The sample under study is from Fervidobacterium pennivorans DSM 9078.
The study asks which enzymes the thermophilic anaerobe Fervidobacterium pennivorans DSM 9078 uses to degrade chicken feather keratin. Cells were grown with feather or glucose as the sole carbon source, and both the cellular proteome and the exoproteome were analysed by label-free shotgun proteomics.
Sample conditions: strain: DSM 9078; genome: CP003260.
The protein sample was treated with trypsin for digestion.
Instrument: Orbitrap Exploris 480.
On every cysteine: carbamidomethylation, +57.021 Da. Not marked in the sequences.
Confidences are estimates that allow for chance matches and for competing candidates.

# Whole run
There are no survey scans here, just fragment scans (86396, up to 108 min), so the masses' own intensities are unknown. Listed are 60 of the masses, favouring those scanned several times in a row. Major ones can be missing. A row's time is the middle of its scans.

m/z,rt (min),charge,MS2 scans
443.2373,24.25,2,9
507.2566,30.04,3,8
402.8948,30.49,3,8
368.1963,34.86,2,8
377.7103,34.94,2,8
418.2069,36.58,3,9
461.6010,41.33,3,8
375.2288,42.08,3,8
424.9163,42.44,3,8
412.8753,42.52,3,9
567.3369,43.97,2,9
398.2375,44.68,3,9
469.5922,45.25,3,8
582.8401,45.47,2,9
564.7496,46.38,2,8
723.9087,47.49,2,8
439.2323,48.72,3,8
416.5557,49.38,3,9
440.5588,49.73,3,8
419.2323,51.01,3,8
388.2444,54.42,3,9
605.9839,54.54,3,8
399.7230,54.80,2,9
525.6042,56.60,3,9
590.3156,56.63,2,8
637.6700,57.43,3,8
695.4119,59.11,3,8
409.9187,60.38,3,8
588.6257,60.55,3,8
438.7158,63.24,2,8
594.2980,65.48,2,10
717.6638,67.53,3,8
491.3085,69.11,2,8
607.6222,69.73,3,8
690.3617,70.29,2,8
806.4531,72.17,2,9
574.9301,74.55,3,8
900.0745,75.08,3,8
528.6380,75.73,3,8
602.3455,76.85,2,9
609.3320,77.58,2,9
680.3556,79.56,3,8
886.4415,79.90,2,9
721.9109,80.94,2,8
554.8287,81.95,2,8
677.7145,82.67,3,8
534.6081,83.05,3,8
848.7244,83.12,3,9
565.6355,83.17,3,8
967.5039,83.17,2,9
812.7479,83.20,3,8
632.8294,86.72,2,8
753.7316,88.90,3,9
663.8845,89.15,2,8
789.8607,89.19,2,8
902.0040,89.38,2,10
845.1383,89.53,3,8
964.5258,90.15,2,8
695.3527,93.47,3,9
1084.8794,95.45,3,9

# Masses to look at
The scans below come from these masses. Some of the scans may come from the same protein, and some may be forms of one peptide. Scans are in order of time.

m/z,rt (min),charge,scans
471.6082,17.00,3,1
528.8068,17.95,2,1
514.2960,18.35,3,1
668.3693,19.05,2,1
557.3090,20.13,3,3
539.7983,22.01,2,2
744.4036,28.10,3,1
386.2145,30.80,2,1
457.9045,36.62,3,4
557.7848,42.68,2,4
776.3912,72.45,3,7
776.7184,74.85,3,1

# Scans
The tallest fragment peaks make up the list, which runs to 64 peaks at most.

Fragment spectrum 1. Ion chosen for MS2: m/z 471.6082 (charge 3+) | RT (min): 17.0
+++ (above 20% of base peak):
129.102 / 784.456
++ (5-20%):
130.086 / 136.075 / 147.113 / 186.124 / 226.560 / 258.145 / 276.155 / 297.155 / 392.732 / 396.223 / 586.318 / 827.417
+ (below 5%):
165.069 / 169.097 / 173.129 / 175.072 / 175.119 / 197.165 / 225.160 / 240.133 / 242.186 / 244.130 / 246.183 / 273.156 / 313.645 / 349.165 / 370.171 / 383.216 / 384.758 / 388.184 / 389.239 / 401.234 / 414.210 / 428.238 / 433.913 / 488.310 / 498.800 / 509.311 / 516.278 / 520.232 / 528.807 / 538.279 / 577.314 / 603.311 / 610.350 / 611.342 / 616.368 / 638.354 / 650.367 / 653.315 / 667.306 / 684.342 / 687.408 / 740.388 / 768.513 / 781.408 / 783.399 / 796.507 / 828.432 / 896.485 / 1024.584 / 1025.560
What it could be:
#1 LKDSGKPAQVIEK	0.99
Annotation: 147.113 -> y1+, 276.155 -> y2+, 389.239 -> y3+, 488.310 -> y4+, 616.368 -> y5+, 687.408 -> y6+, 784.456 -> y7+, 392.732 -> y7++, 528.807 -> y10++, 586.318 -> y11++, 650.367 -> y12++, 433.913 -> y12+++, 242.186 -> b2+, 1024.584 -> b10+, 129.102 -> y1-H2O+, 130.086 -> y1-NH3+, 258.145 -> y2-H2O+, 577.314 -> y11-H2O++, 225.160 -> b2-NH3+, 273.156 -> int. SGK, 297.155 -> int. PAQ, 388.184 -> int. KDSG, 396.223 -> int. PAQV, 509.311 -> int. PAQVI, 638.354 -> int. PAQVIE

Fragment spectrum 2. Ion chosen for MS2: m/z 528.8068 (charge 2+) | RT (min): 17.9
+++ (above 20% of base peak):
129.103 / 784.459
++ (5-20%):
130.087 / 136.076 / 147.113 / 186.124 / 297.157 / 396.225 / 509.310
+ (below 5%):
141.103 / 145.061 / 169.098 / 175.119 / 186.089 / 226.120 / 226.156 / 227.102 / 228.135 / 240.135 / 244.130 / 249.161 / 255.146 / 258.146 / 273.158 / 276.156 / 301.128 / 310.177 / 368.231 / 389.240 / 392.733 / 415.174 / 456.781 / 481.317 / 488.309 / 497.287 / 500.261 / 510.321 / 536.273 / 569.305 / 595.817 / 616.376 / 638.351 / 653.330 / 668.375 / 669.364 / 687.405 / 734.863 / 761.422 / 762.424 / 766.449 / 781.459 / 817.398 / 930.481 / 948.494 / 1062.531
Relative to scan 1, this peptide measures about 356.20 Da lighter. Shared peaks include scan 1's y1+, y2+, y3+, y4+, y6+, y7+ and y7++. Shifted by that mass: scan 1's b10+ to 668.375 (b7+ here).
What it could be:
#1 SGKPAQVIEK	0.99
Annotation: 147.113 -> y1+, 276.156 -> y2+, 389.240 -> y3+, 488.309 -> y4+, 687.405 -> y6+, 784.459 -> y7+, 392.733 -> y7++, 456.781 -> y8++, 145.061 -> b2+, 273.158 -> b3+, 569.305 -> b6+, 668.375 -> b7+, 781.459 -> b8+, 129.103 -> y1-H2O+, 130.087 -> y1-NH3+, 258.146 -> y2-H2O+, 766.449 -> y7-H2O+, 255.146 -> b3-H2O+, 297.157 -> int. PAQ, 396.225 -> int. PAQV, 509.310 -> int. PAQVI, 638.351 -> int. PAQVIE

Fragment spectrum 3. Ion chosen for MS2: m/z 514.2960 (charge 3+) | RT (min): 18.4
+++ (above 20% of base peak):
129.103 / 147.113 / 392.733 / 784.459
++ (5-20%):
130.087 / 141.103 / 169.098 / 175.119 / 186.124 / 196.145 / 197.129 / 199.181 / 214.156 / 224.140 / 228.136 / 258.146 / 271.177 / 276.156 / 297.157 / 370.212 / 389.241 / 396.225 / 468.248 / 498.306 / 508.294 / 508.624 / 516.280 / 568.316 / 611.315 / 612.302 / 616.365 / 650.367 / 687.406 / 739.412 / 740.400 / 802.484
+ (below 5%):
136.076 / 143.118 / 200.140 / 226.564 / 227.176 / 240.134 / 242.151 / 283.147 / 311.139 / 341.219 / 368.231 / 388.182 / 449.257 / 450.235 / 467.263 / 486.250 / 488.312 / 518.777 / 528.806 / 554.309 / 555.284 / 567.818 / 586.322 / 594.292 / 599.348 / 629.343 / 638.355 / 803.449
Compared with scan 1, the neutral mass is about 128.06 Da heavier. Shared peaks include scan 1's y4+, y5+, y6+, y7+, y7++, y10++, y11++ and y12++.
What it could be:
#1 QLKDSGKPAQVIEK	0.99
Annotation: 147.113 -> y1+, 276.156 -> y2+, 389.241 -> y3+, 488.312 -> y4+, 616.365 -> y5+, 687.406 -> y6+, 784.459 -> y7+, 392.733 -> y7++, 528.806 -> y10++, 586.322 -> y11++, 650.367 -> y12++, 242.151 -> b2+, 129.103 -> y1-H2O+, 130.087 -> y1-NH3+, 258.146 -> y2-H2O+, 599.348 -> y5-NH3+, 224.140 -> b2-H2O+, 467.263 -> b4-H2O+, 468.248 -> b4-NH3+, 555.284 -> b5-NH3+, 611.315 -> b6-H2O+, 612.302 -> b6-NH3+, 739.412 -> b7-H2O+, 740.400 -> b7-NH3+, 370.212 -> b7-H2O++, 518.777 -> b10-NH3++, 567.818 -> b11-H2O++, 568.316 -> b11-NH3++, 214.156 -> a2+, 508.294 -> precursor-H2O+++, 508.624 -> precursor-NH3+++, 141.103 -> int. PA-CO, 169.098 -> int. PA, 186.124 -> int. GK, 200.140 -> int. QV-CO, 228.136 -> int. QV, 297.157 -> int. PAQ, 341.219 -> int. QVI, 388.182 -> int. KDSG, 396.225 -> int. PAQV, 638.355 -> int. PAQVIE

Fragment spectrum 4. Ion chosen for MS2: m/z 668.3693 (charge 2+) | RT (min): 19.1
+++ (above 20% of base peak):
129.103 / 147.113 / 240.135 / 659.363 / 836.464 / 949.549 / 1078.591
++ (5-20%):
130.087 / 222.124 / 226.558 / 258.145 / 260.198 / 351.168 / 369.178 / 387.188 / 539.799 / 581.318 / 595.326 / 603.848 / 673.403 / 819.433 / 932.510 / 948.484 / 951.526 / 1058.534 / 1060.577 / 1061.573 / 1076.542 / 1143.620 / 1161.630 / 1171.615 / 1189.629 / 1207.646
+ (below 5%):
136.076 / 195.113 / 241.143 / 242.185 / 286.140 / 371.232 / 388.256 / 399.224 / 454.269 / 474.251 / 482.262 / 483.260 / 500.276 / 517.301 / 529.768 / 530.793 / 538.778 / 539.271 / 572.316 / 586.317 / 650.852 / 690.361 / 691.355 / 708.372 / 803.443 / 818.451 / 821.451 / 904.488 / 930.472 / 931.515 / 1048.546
What it could be:
#1 EKEIYREQLK	0.99
Annotation: 147.113 -> y1+, 260.198 -> y2+, 388.256 -> y3+, 517.301 -> y4+, 673.403 -> y5+, 836.464 -> y6+, 949.549 -> y7+, 1078.591 -> y8+, 539.799 -> y8++, 603.848 -> y9++, 258.145 -> b2+, 387.188 -> b3+, 500.276 -> b4+, 819.433 -> b6+, 948.484 -> b7+, 1076.542 -> b8+, 538.778 -> b8++, 1189.629 -> b9+, 129.103 -> y1-H2O+, 130.087 -> y1-NH3+, 242.185 -> y2-H2O+, 371.232 -> y3-NH3+, 818.451 -> y6-H2O+, 1060.577 -> y8-H2O+, 1061.573 -> y8-NH3+, 530.793 -> y8-H2O++, 240.135 -> b2-H2O+, 369.178 -> b3-H2O+, 482.262 -> b4-H2O+, 930.472 -> b7-H2O+, 1058.534 -> b8-H2O+, 529.768 -> b8-H2O++, 1171.615 -> b9-H2O+, 1048.546 -> a8+, 1161.630 -> a9+, 659.363 -> precursor-H2O++, 136.076 -> immonium Y

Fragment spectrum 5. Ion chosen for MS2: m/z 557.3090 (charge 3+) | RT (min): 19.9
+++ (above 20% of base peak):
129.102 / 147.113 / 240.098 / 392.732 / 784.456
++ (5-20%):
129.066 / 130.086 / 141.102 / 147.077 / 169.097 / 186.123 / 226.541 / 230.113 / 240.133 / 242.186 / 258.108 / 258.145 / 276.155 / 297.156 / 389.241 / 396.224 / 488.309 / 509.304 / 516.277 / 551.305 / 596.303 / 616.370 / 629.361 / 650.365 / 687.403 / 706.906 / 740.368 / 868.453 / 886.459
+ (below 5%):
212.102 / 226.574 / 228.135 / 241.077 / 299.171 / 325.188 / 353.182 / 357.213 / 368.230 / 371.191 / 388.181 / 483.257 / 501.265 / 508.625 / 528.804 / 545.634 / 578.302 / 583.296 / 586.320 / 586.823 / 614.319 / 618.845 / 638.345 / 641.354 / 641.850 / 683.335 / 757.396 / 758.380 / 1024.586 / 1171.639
Relative to scan 3, the neutral mass is about 129.04 Da heavier. Shared peaks include scan 3's y4+, y5+, y6+, y7+, y7++, y10++, y11++ and y12++. Moved by the same mass: that scan's b2+ to 371.191 (b3+ here).
What it could be:
#1 EQLKDSGKPAQVIEK	0.99
Annotation: 147.113 -> y1+, 276.155 -> y2+, 389.241 -> y3+, 488.309 -> y4+, 616.370 -> y5+, 687.403 -> y6+, 784.456 -> y7+, 392.732 -> y7++, 528.804 -> y10++, 1171.639 -> y11+, 586.320 -> y11++, 650.365 -> y12++, 706.906 -> y13++, 258.108 -> b2+, 371.191 -> b3+, 614.319 -> b5+, 758.380 -> b7+, 886.459 -> b8+, 641.354 -> b12++, 129.102 -> y1-H2O+, 130.086 -> y1-NH3+, 258.145 -> y2-H2O+, 641.850 -> y12-NH3++, 240.098 -> b2-H2O+, 353.182 -> b3-H2O+, 596.303 -> b5-H2O+, 683.335 -> b6-H2O+, 740.368 -> b7-H2O+, 868.453 -> b8-H2O+, 483.257 -> b9-H2O++, 583.296 -> b11-NH3++, 230.113 -> a2+, 551.305 -> precursor-H2O+++, 141.102 -> int. PA-CO, 169.097 -> int. PA, 186.123 -> int. GK, 228.135 -> int. QV, 242.186 -> int. LK, 297.156 -> int. PAQ, 299.171 -> int. AQV, 357.213 -> int. LKD, 388.181 -> int. KDSG, 396.224 -> int. PAQV, 509.304 -> int. PAQVI, 586.823 -> y11++ iso1

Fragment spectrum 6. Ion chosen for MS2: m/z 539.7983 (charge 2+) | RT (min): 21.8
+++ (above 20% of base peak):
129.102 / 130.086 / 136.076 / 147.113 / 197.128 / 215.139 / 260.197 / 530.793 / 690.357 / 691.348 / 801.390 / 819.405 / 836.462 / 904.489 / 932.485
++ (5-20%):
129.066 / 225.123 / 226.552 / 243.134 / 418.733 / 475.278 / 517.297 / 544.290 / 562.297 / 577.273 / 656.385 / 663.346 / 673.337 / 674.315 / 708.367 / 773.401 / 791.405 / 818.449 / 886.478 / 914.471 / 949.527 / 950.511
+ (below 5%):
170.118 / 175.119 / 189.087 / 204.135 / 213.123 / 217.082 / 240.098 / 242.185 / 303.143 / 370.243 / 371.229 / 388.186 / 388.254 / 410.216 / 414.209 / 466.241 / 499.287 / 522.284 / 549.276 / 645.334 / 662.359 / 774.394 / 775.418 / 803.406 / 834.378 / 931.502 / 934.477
Compared with scan 4, the neutral mass is about 257.14 Da lighter. Shared peaks include scan 4's y1+, y2+, y3+, y4+ and y6+. Shifted by that mass: that scan's b4+ to 243.134 (b2+ here), b6+ to 562.297 (b4+ here), b7+ to 691.348 (b5+ here), b8+ to 819.405 (b6+ here), b9+ to 932.485 (b7+ here).
What it could be:
#1 EIYREQLK	0.99
Annotation: 147.113 -> y1+, 260.197 -> y2+, 388.254 -> y3+, 517.297 -> y4+, 836.462 -> y6+, 418.733 -> y6++, 475.278 -> y7++, 243.134 -> b2+, 562.297 -> b4+, 691.348 -> b5+, 819.405 -> b6+, 932.485 -> b7+, 129.102 -> y1-H2O+, 130.086 -> y1-NH3+, 242.185 -> y2-H2O+, 370.243 -> y3-H2O+, 371.229 -> y3-NH3+, 499.287 -> y4-H2O+, 818.449 -> y6-H2O+, 410.216 -> y6-NH3++, 225.123 -> b2-H2O+, 388.186 -> b3-H2O+, 544.290 -> b4-H2O+, 673.337 -> b5-H2O+, 674.315 -> b5-NH3+, 801.390 -> b6-H2O+, 914.471 -> b7-H2O+, 215.139 -> a2+, 663.346 -> a5+, 791.405 -> a6+, 904.489 -> a7+, 530.793 -> precursor-H2O++, 414.209 -> int. REQ, 577.273 -> int. YREQ, 136.076 -> immonium Y

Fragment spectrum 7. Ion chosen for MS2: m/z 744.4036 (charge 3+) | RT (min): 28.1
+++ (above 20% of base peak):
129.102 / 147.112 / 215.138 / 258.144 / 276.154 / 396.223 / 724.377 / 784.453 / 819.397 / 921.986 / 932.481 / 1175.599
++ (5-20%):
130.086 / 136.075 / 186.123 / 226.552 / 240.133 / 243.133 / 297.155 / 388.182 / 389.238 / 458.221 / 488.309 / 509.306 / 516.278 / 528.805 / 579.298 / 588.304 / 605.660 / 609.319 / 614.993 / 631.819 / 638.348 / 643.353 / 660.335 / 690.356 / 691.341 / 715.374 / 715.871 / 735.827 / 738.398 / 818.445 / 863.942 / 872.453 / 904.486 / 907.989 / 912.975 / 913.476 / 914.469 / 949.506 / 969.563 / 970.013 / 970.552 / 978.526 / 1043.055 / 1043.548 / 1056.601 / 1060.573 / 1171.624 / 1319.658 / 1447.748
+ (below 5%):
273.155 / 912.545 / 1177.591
Compared with scan 5, the neutral mass is about 561.28 Da heavier. Recurring here: scan 5's y1+, y2+, y3+, y4+, y7+, y10++ and y11+. Moved by the same mass: that scan's b2+ to 819.397 (b6+ here), b3+ to 932.481 (b7+ here), b5+ to 1175.599 (b9+ here), b7+ to 1319.658 (b11+ here), b8+ to 1447.748 (b12+ here).
What it could be:
#1 EIYREQLKDSGKPAQVIEK	0.99
Annotation: 147.112 -> y1+, 276.154 -> y2+, 389.238 -> y3+, 488.309 -> y4+, 784.453 -> y7+, 912.545 -> y8+, 969.563 -> y9+, 1056.601 -> y10+, 528.805 -> y10++, 1171.624 -> y11+, 243.133 -> b2+, 691.341 -> b5+, 819.397 -> b6+, 932.481 -> b7+, 1060.573 -> b8+, 1175.599 -> b9+, 588.304 -> b9++, 631.819 -> b10++, 1319.658 -> b11+, 660.335 -> b11++, 1447.748 -> b12+, 724.377 -> b12++, 872.453 -> b15++, 921.986 -> b16++, 978.526 -> b17++, 1043.055 -> b18++, 129.102 -> y1-H2O+, 130.086 -> y1-NH3+, 258.144 -> y2-H2O+, 388.182 -> b3-H2O+, 914.469 -> b7-H2O+, 1043.548 -> b8-NH3+, 579.298 -> b9-H2O++, 715.374 -> b12-H2O++, 715.871 -> b12-NH3++, 863.942 -> b15-NH3++, 912.975 -> b16-H2O++, 913.476 -> b16-NH3++, 970.013 -> b17-NH3++, 215.138 -> a2+, 904.486 -> a7+, 738.398 -> precursor-H2O+++, 186.123 -> int. GK, 273.155 -> int. SGK, 297.155 -> int. PAQ, 396.223 -> int. PAQV, 509.306 -> int. PAQVI, 638.348 -> int. PAQVIE, 136.075 -> immonium Y

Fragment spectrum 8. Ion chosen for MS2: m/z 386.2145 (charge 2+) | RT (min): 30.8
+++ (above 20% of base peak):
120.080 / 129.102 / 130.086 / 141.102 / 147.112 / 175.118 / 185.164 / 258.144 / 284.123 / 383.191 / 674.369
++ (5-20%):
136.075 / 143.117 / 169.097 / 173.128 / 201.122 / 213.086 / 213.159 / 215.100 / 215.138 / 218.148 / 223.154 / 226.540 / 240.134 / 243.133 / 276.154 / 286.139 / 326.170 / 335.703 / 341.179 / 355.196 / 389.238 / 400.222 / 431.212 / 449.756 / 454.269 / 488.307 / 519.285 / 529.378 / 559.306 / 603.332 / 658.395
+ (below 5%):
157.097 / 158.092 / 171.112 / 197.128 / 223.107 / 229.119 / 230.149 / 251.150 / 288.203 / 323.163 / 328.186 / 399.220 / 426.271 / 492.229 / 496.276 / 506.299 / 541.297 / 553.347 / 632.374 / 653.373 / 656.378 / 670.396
What it could be:
#1 PADVIEK	0.99
Annotation: 147.112 -> y1+, 276.154 -> y2+, 389.238 -> y3+, 488.307 -> y4+, 603.332 -> y5+, 674.369 -> y6+, 169.097 -> b2+, 284.123 -> b3+, 383.191 -> b4+, 496.276 -> b5+, 129.102 -> y1-H2O+, 130.086 -> y1-NH3+, 258.144 -> y2-H2O+, 141.102 -> a2+, 355.196 -> a4+, 286.139 -> int. ADV, 328.186 -> int. DVI, 399.220 -> int. ADVI

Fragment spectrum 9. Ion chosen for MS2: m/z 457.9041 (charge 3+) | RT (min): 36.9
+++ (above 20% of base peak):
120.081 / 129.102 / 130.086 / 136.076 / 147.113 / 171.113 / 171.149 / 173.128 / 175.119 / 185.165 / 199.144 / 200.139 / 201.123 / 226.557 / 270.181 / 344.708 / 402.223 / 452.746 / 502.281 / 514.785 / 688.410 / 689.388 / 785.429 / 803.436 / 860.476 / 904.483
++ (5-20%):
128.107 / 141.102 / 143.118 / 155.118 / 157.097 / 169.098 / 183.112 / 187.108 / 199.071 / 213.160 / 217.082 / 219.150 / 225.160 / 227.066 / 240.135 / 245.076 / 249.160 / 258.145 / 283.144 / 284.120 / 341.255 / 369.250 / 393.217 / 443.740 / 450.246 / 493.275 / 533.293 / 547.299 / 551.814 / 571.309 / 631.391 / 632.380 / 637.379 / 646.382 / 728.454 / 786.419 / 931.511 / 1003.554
What it could be:
#1 EDVPADVIEKEK	0.90
Annotation: 147.113 -> y1+, 533.293 -> y4+, 646.382 -> y5+, 860.476 -> y7+, 931.511 -> y8+, 514.785 -> y9++, 245.076 -> b2+, 129.102 -> y1-H2O+, 130.086 -> y1-NH3+, 258.145 -> y2-H2O+, 227.066 -> b2-H2O+, 217.082 -> a2+

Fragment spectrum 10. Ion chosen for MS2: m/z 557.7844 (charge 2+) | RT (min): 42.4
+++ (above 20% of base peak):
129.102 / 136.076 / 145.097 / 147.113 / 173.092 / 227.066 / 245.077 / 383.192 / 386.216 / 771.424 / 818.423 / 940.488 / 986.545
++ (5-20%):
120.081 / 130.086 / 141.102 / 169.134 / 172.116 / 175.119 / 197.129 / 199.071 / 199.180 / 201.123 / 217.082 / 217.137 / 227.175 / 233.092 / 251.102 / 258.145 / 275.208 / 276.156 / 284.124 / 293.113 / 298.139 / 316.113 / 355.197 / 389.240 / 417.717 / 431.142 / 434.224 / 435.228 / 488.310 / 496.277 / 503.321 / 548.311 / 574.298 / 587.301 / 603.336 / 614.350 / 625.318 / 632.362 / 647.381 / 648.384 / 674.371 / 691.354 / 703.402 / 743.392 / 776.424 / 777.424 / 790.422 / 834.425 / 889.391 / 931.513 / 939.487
Compared with scan 9, the neutral mass is about 257.14 Da lighter. The peaks in common include that scan's b2+ and y1+. Shifted by that mass, divided by the ion's charge: scan 9's y4+ to 276.156 (y2+ here), y5+ to 389.240 (y3+ here), y7+ to 603.336 (y5+ here), y8+ to 674.371 (y6+ here), y9++ to 386.216 (y7++ here).
What it could be:
#1 EDVPADVIEK	0.99
Annotation: 147.113 -> y1+, 276.156 -> y2+, 389.240 -> y3+, 488.310 -> y4+, 603.336 -> y5+, 674.371 -> y6+, 771.424 -> y7+, 386.216 -> y7++, 245.077 -> b2+, 129.102 -> y1-H2O+, 130.086 -> y1-NH3+, 258.145 -> y2-H2O+, 227.066 -> b2-H2O+, 217.082 -> a2+, 284.124 -> int. PAD, 383.192 -> int. DVPA, 496.277 -> int. PADVI, 625.318 -> int. PADVIE
Likely co-fragmented peptide: GVKLDTELDAEDLKK, 3+, precursor 558.64. Ions: 275.208 -> y2+, 503.321 -> y4+, 614.350 -> b6+, 632.362 -> y5+, 703.402 -> y6+, 743.392 -> b7+, 818.423 -> y7+, 931.513 -> y8+

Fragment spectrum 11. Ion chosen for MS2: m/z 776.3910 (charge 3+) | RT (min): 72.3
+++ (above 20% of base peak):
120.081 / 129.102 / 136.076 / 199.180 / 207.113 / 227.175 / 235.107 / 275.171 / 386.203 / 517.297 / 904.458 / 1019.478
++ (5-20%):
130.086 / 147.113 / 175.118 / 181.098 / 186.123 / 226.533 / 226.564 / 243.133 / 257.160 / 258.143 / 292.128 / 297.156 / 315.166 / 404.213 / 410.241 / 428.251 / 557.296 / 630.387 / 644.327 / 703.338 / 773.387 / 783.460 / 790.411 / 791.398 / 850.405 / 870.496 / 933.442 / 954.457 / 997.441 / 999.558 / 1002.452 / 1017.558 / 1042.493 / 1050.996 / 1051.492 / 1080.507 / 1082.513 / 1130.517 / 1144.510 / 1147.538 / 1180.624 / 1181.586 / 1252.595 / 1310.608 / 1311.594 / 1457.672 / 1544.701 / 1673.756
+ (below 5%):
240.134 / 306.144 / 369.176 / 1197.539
What it could be:
#1 IIEGKLESFYQDNCLLEQK	0.99
Annotation: 147.113 -> y1+, 275.171 -> y2+, 404.213 -> y3+, 517.297 -> y4+, 630.387 -> y5+, 790.411 -> y6+, 904.458 -> y7+, 1019.478 -> y8+, 1147.538 -> y9+, 1310.608 -> y10+, 1457.672 -> y11+, 1544.701 -> y12+, 1673.756 -> y13+, 1050.996 -> y17++, 227.175 -> b2+, 783.460 -> b7+, 870.496 -> b8+, 1017.558 -> b9+, 1180.624 -> b10+, 129.102 -> y1-H2O+, 130.086 -> y1-NH3+, 257.160 -> y2-H2O+, 258.143 -> y2-NH3+, 386.203 -> y3-H2O+, 773.387 -> y6-NH3+, 1002.452 -> y8-NH3+, 1130.517 -> y9-NH3+, 1042.493 -> y17-NH3++, 999.558 -> b9-H2O+, 1082.513 -> b18-NH3++, 199.180 -> a2+, 186.123 -> int. GK, 243.133 -> int. IE, 292.128 -> int. YQ, 297.156 -> int. EGK-H2O, 315.166 -> int. EGK, 428.251 -> int. IEGK, 120.081 -> immonium F, 136.076 -> immonium Y, 1051.492 -> y17++ iso1
Likely co-fragmented peptide: AYATFM[+15.9949]FNELGDR, 2+, precursor 775.85. Ions: 175.118 -> y1+, 235.107 -> b2+, 306.144 -> b3+, 703.338 -> y6+, 850.405 -> y7+, 997.441 -> y8+, 1144.510 -> y9+

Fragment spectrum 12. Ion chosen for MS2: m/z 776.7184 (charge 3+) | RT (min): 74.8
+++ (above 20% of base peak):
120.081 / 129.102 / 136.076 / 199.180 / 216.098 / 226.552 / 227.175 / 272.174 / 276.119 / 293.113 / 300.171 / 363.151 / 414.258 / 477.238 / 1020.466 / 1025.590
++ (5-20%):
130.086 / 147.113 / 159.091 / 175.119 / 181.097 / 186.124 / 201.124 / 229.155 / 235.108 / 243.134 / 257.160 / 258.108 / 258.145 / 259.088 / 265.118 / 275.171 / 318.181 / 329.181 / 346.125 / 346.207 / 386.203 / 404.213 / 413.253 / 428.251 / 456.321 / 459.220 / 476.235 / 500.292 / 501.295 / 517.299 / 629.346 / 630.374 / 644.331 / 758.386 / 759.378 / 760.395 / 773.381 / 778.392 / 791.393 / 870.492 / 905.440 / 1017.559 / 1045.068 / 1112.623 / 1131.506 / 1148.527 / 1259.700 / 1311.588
Compared with scan 11, this peptide measures about 0.98 Da heavier. Shared peaks include scan 11's b2+, b8+, b9+, y1+, y2+, y3+ and y4+. Shifted by that mass: that scan's y7+ to 905.440, y8+ to 1020.466, y9+ to 1148.527, y10+ to 1311.588.
What it could be:
#1 IIEGKLESFYQDN[+0.9840]CLLEQK	0.95
Annotation: 147.113 -> y1+, 275.171 -> y2+, 404.213 -> y3+, 517.299 -> y4+, 905.440 -> y7+, 1020.466 -> y8+, 1148.527 -> y9+, 1311.588 -> y10+, 227.175 -> b2+, 870.492 -> b8+, 1017.559 -> b9+, 129.102 -> y1-H2O+, 130.086 -> y1-NH3+, 257.160 -> y2-H2O+, 258.145 -> y2-NH3+, 386.203 -> y3-H2O+, 773.381 -> y6-NH3+, 1131.506 -> y9-NH3+, 199.180 -> a2+, 186.124 -> int. GK, 235.108 -> int. SF, 243.134 -> int. IE, 258.108 -> int. EQ, 428.251 -> int. IEGK, 477.238 -> int. LESF, 120.081 -> immonium F, 136.076 -> immonium Y

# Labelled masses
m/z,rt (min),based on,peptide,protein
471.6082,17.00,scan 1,LKDSGKPAQVIEK,tsf
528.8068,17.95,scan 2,SGKPAQVIEK,tsf
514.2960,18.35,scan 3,QLKDSGKPAQVIEK,tsf
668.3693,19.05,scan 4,EKEIYREQLK,tsf
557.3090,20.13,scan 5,EQLKDSGKPAQVIEK,tsf
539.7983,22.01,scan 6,EIYREQLK,tsf
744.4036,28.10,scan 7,EIYREQLKDSGKPAQVIEK,tsf
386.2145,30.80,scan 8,PADVIEK,tsf
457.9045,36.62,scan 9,EDVPADVIEKEK,tsf
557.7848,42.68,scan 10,EDVPADVIEK,tsf
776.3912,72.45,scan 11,IIEGKLESFYQDNCLLEQK,tsf
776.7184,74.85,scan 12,IIEGKLESFYQDN[+0.9840]CLLEQK,tsf

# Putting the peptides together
- Scans 1, 2, 3, 4, 5, 6, 7, 8, 9, 10, 11 and 12: 11 peptides of Elongation factor Ts (tsf, H9UB54). These scans cover residues 112-161 of its 197 residues.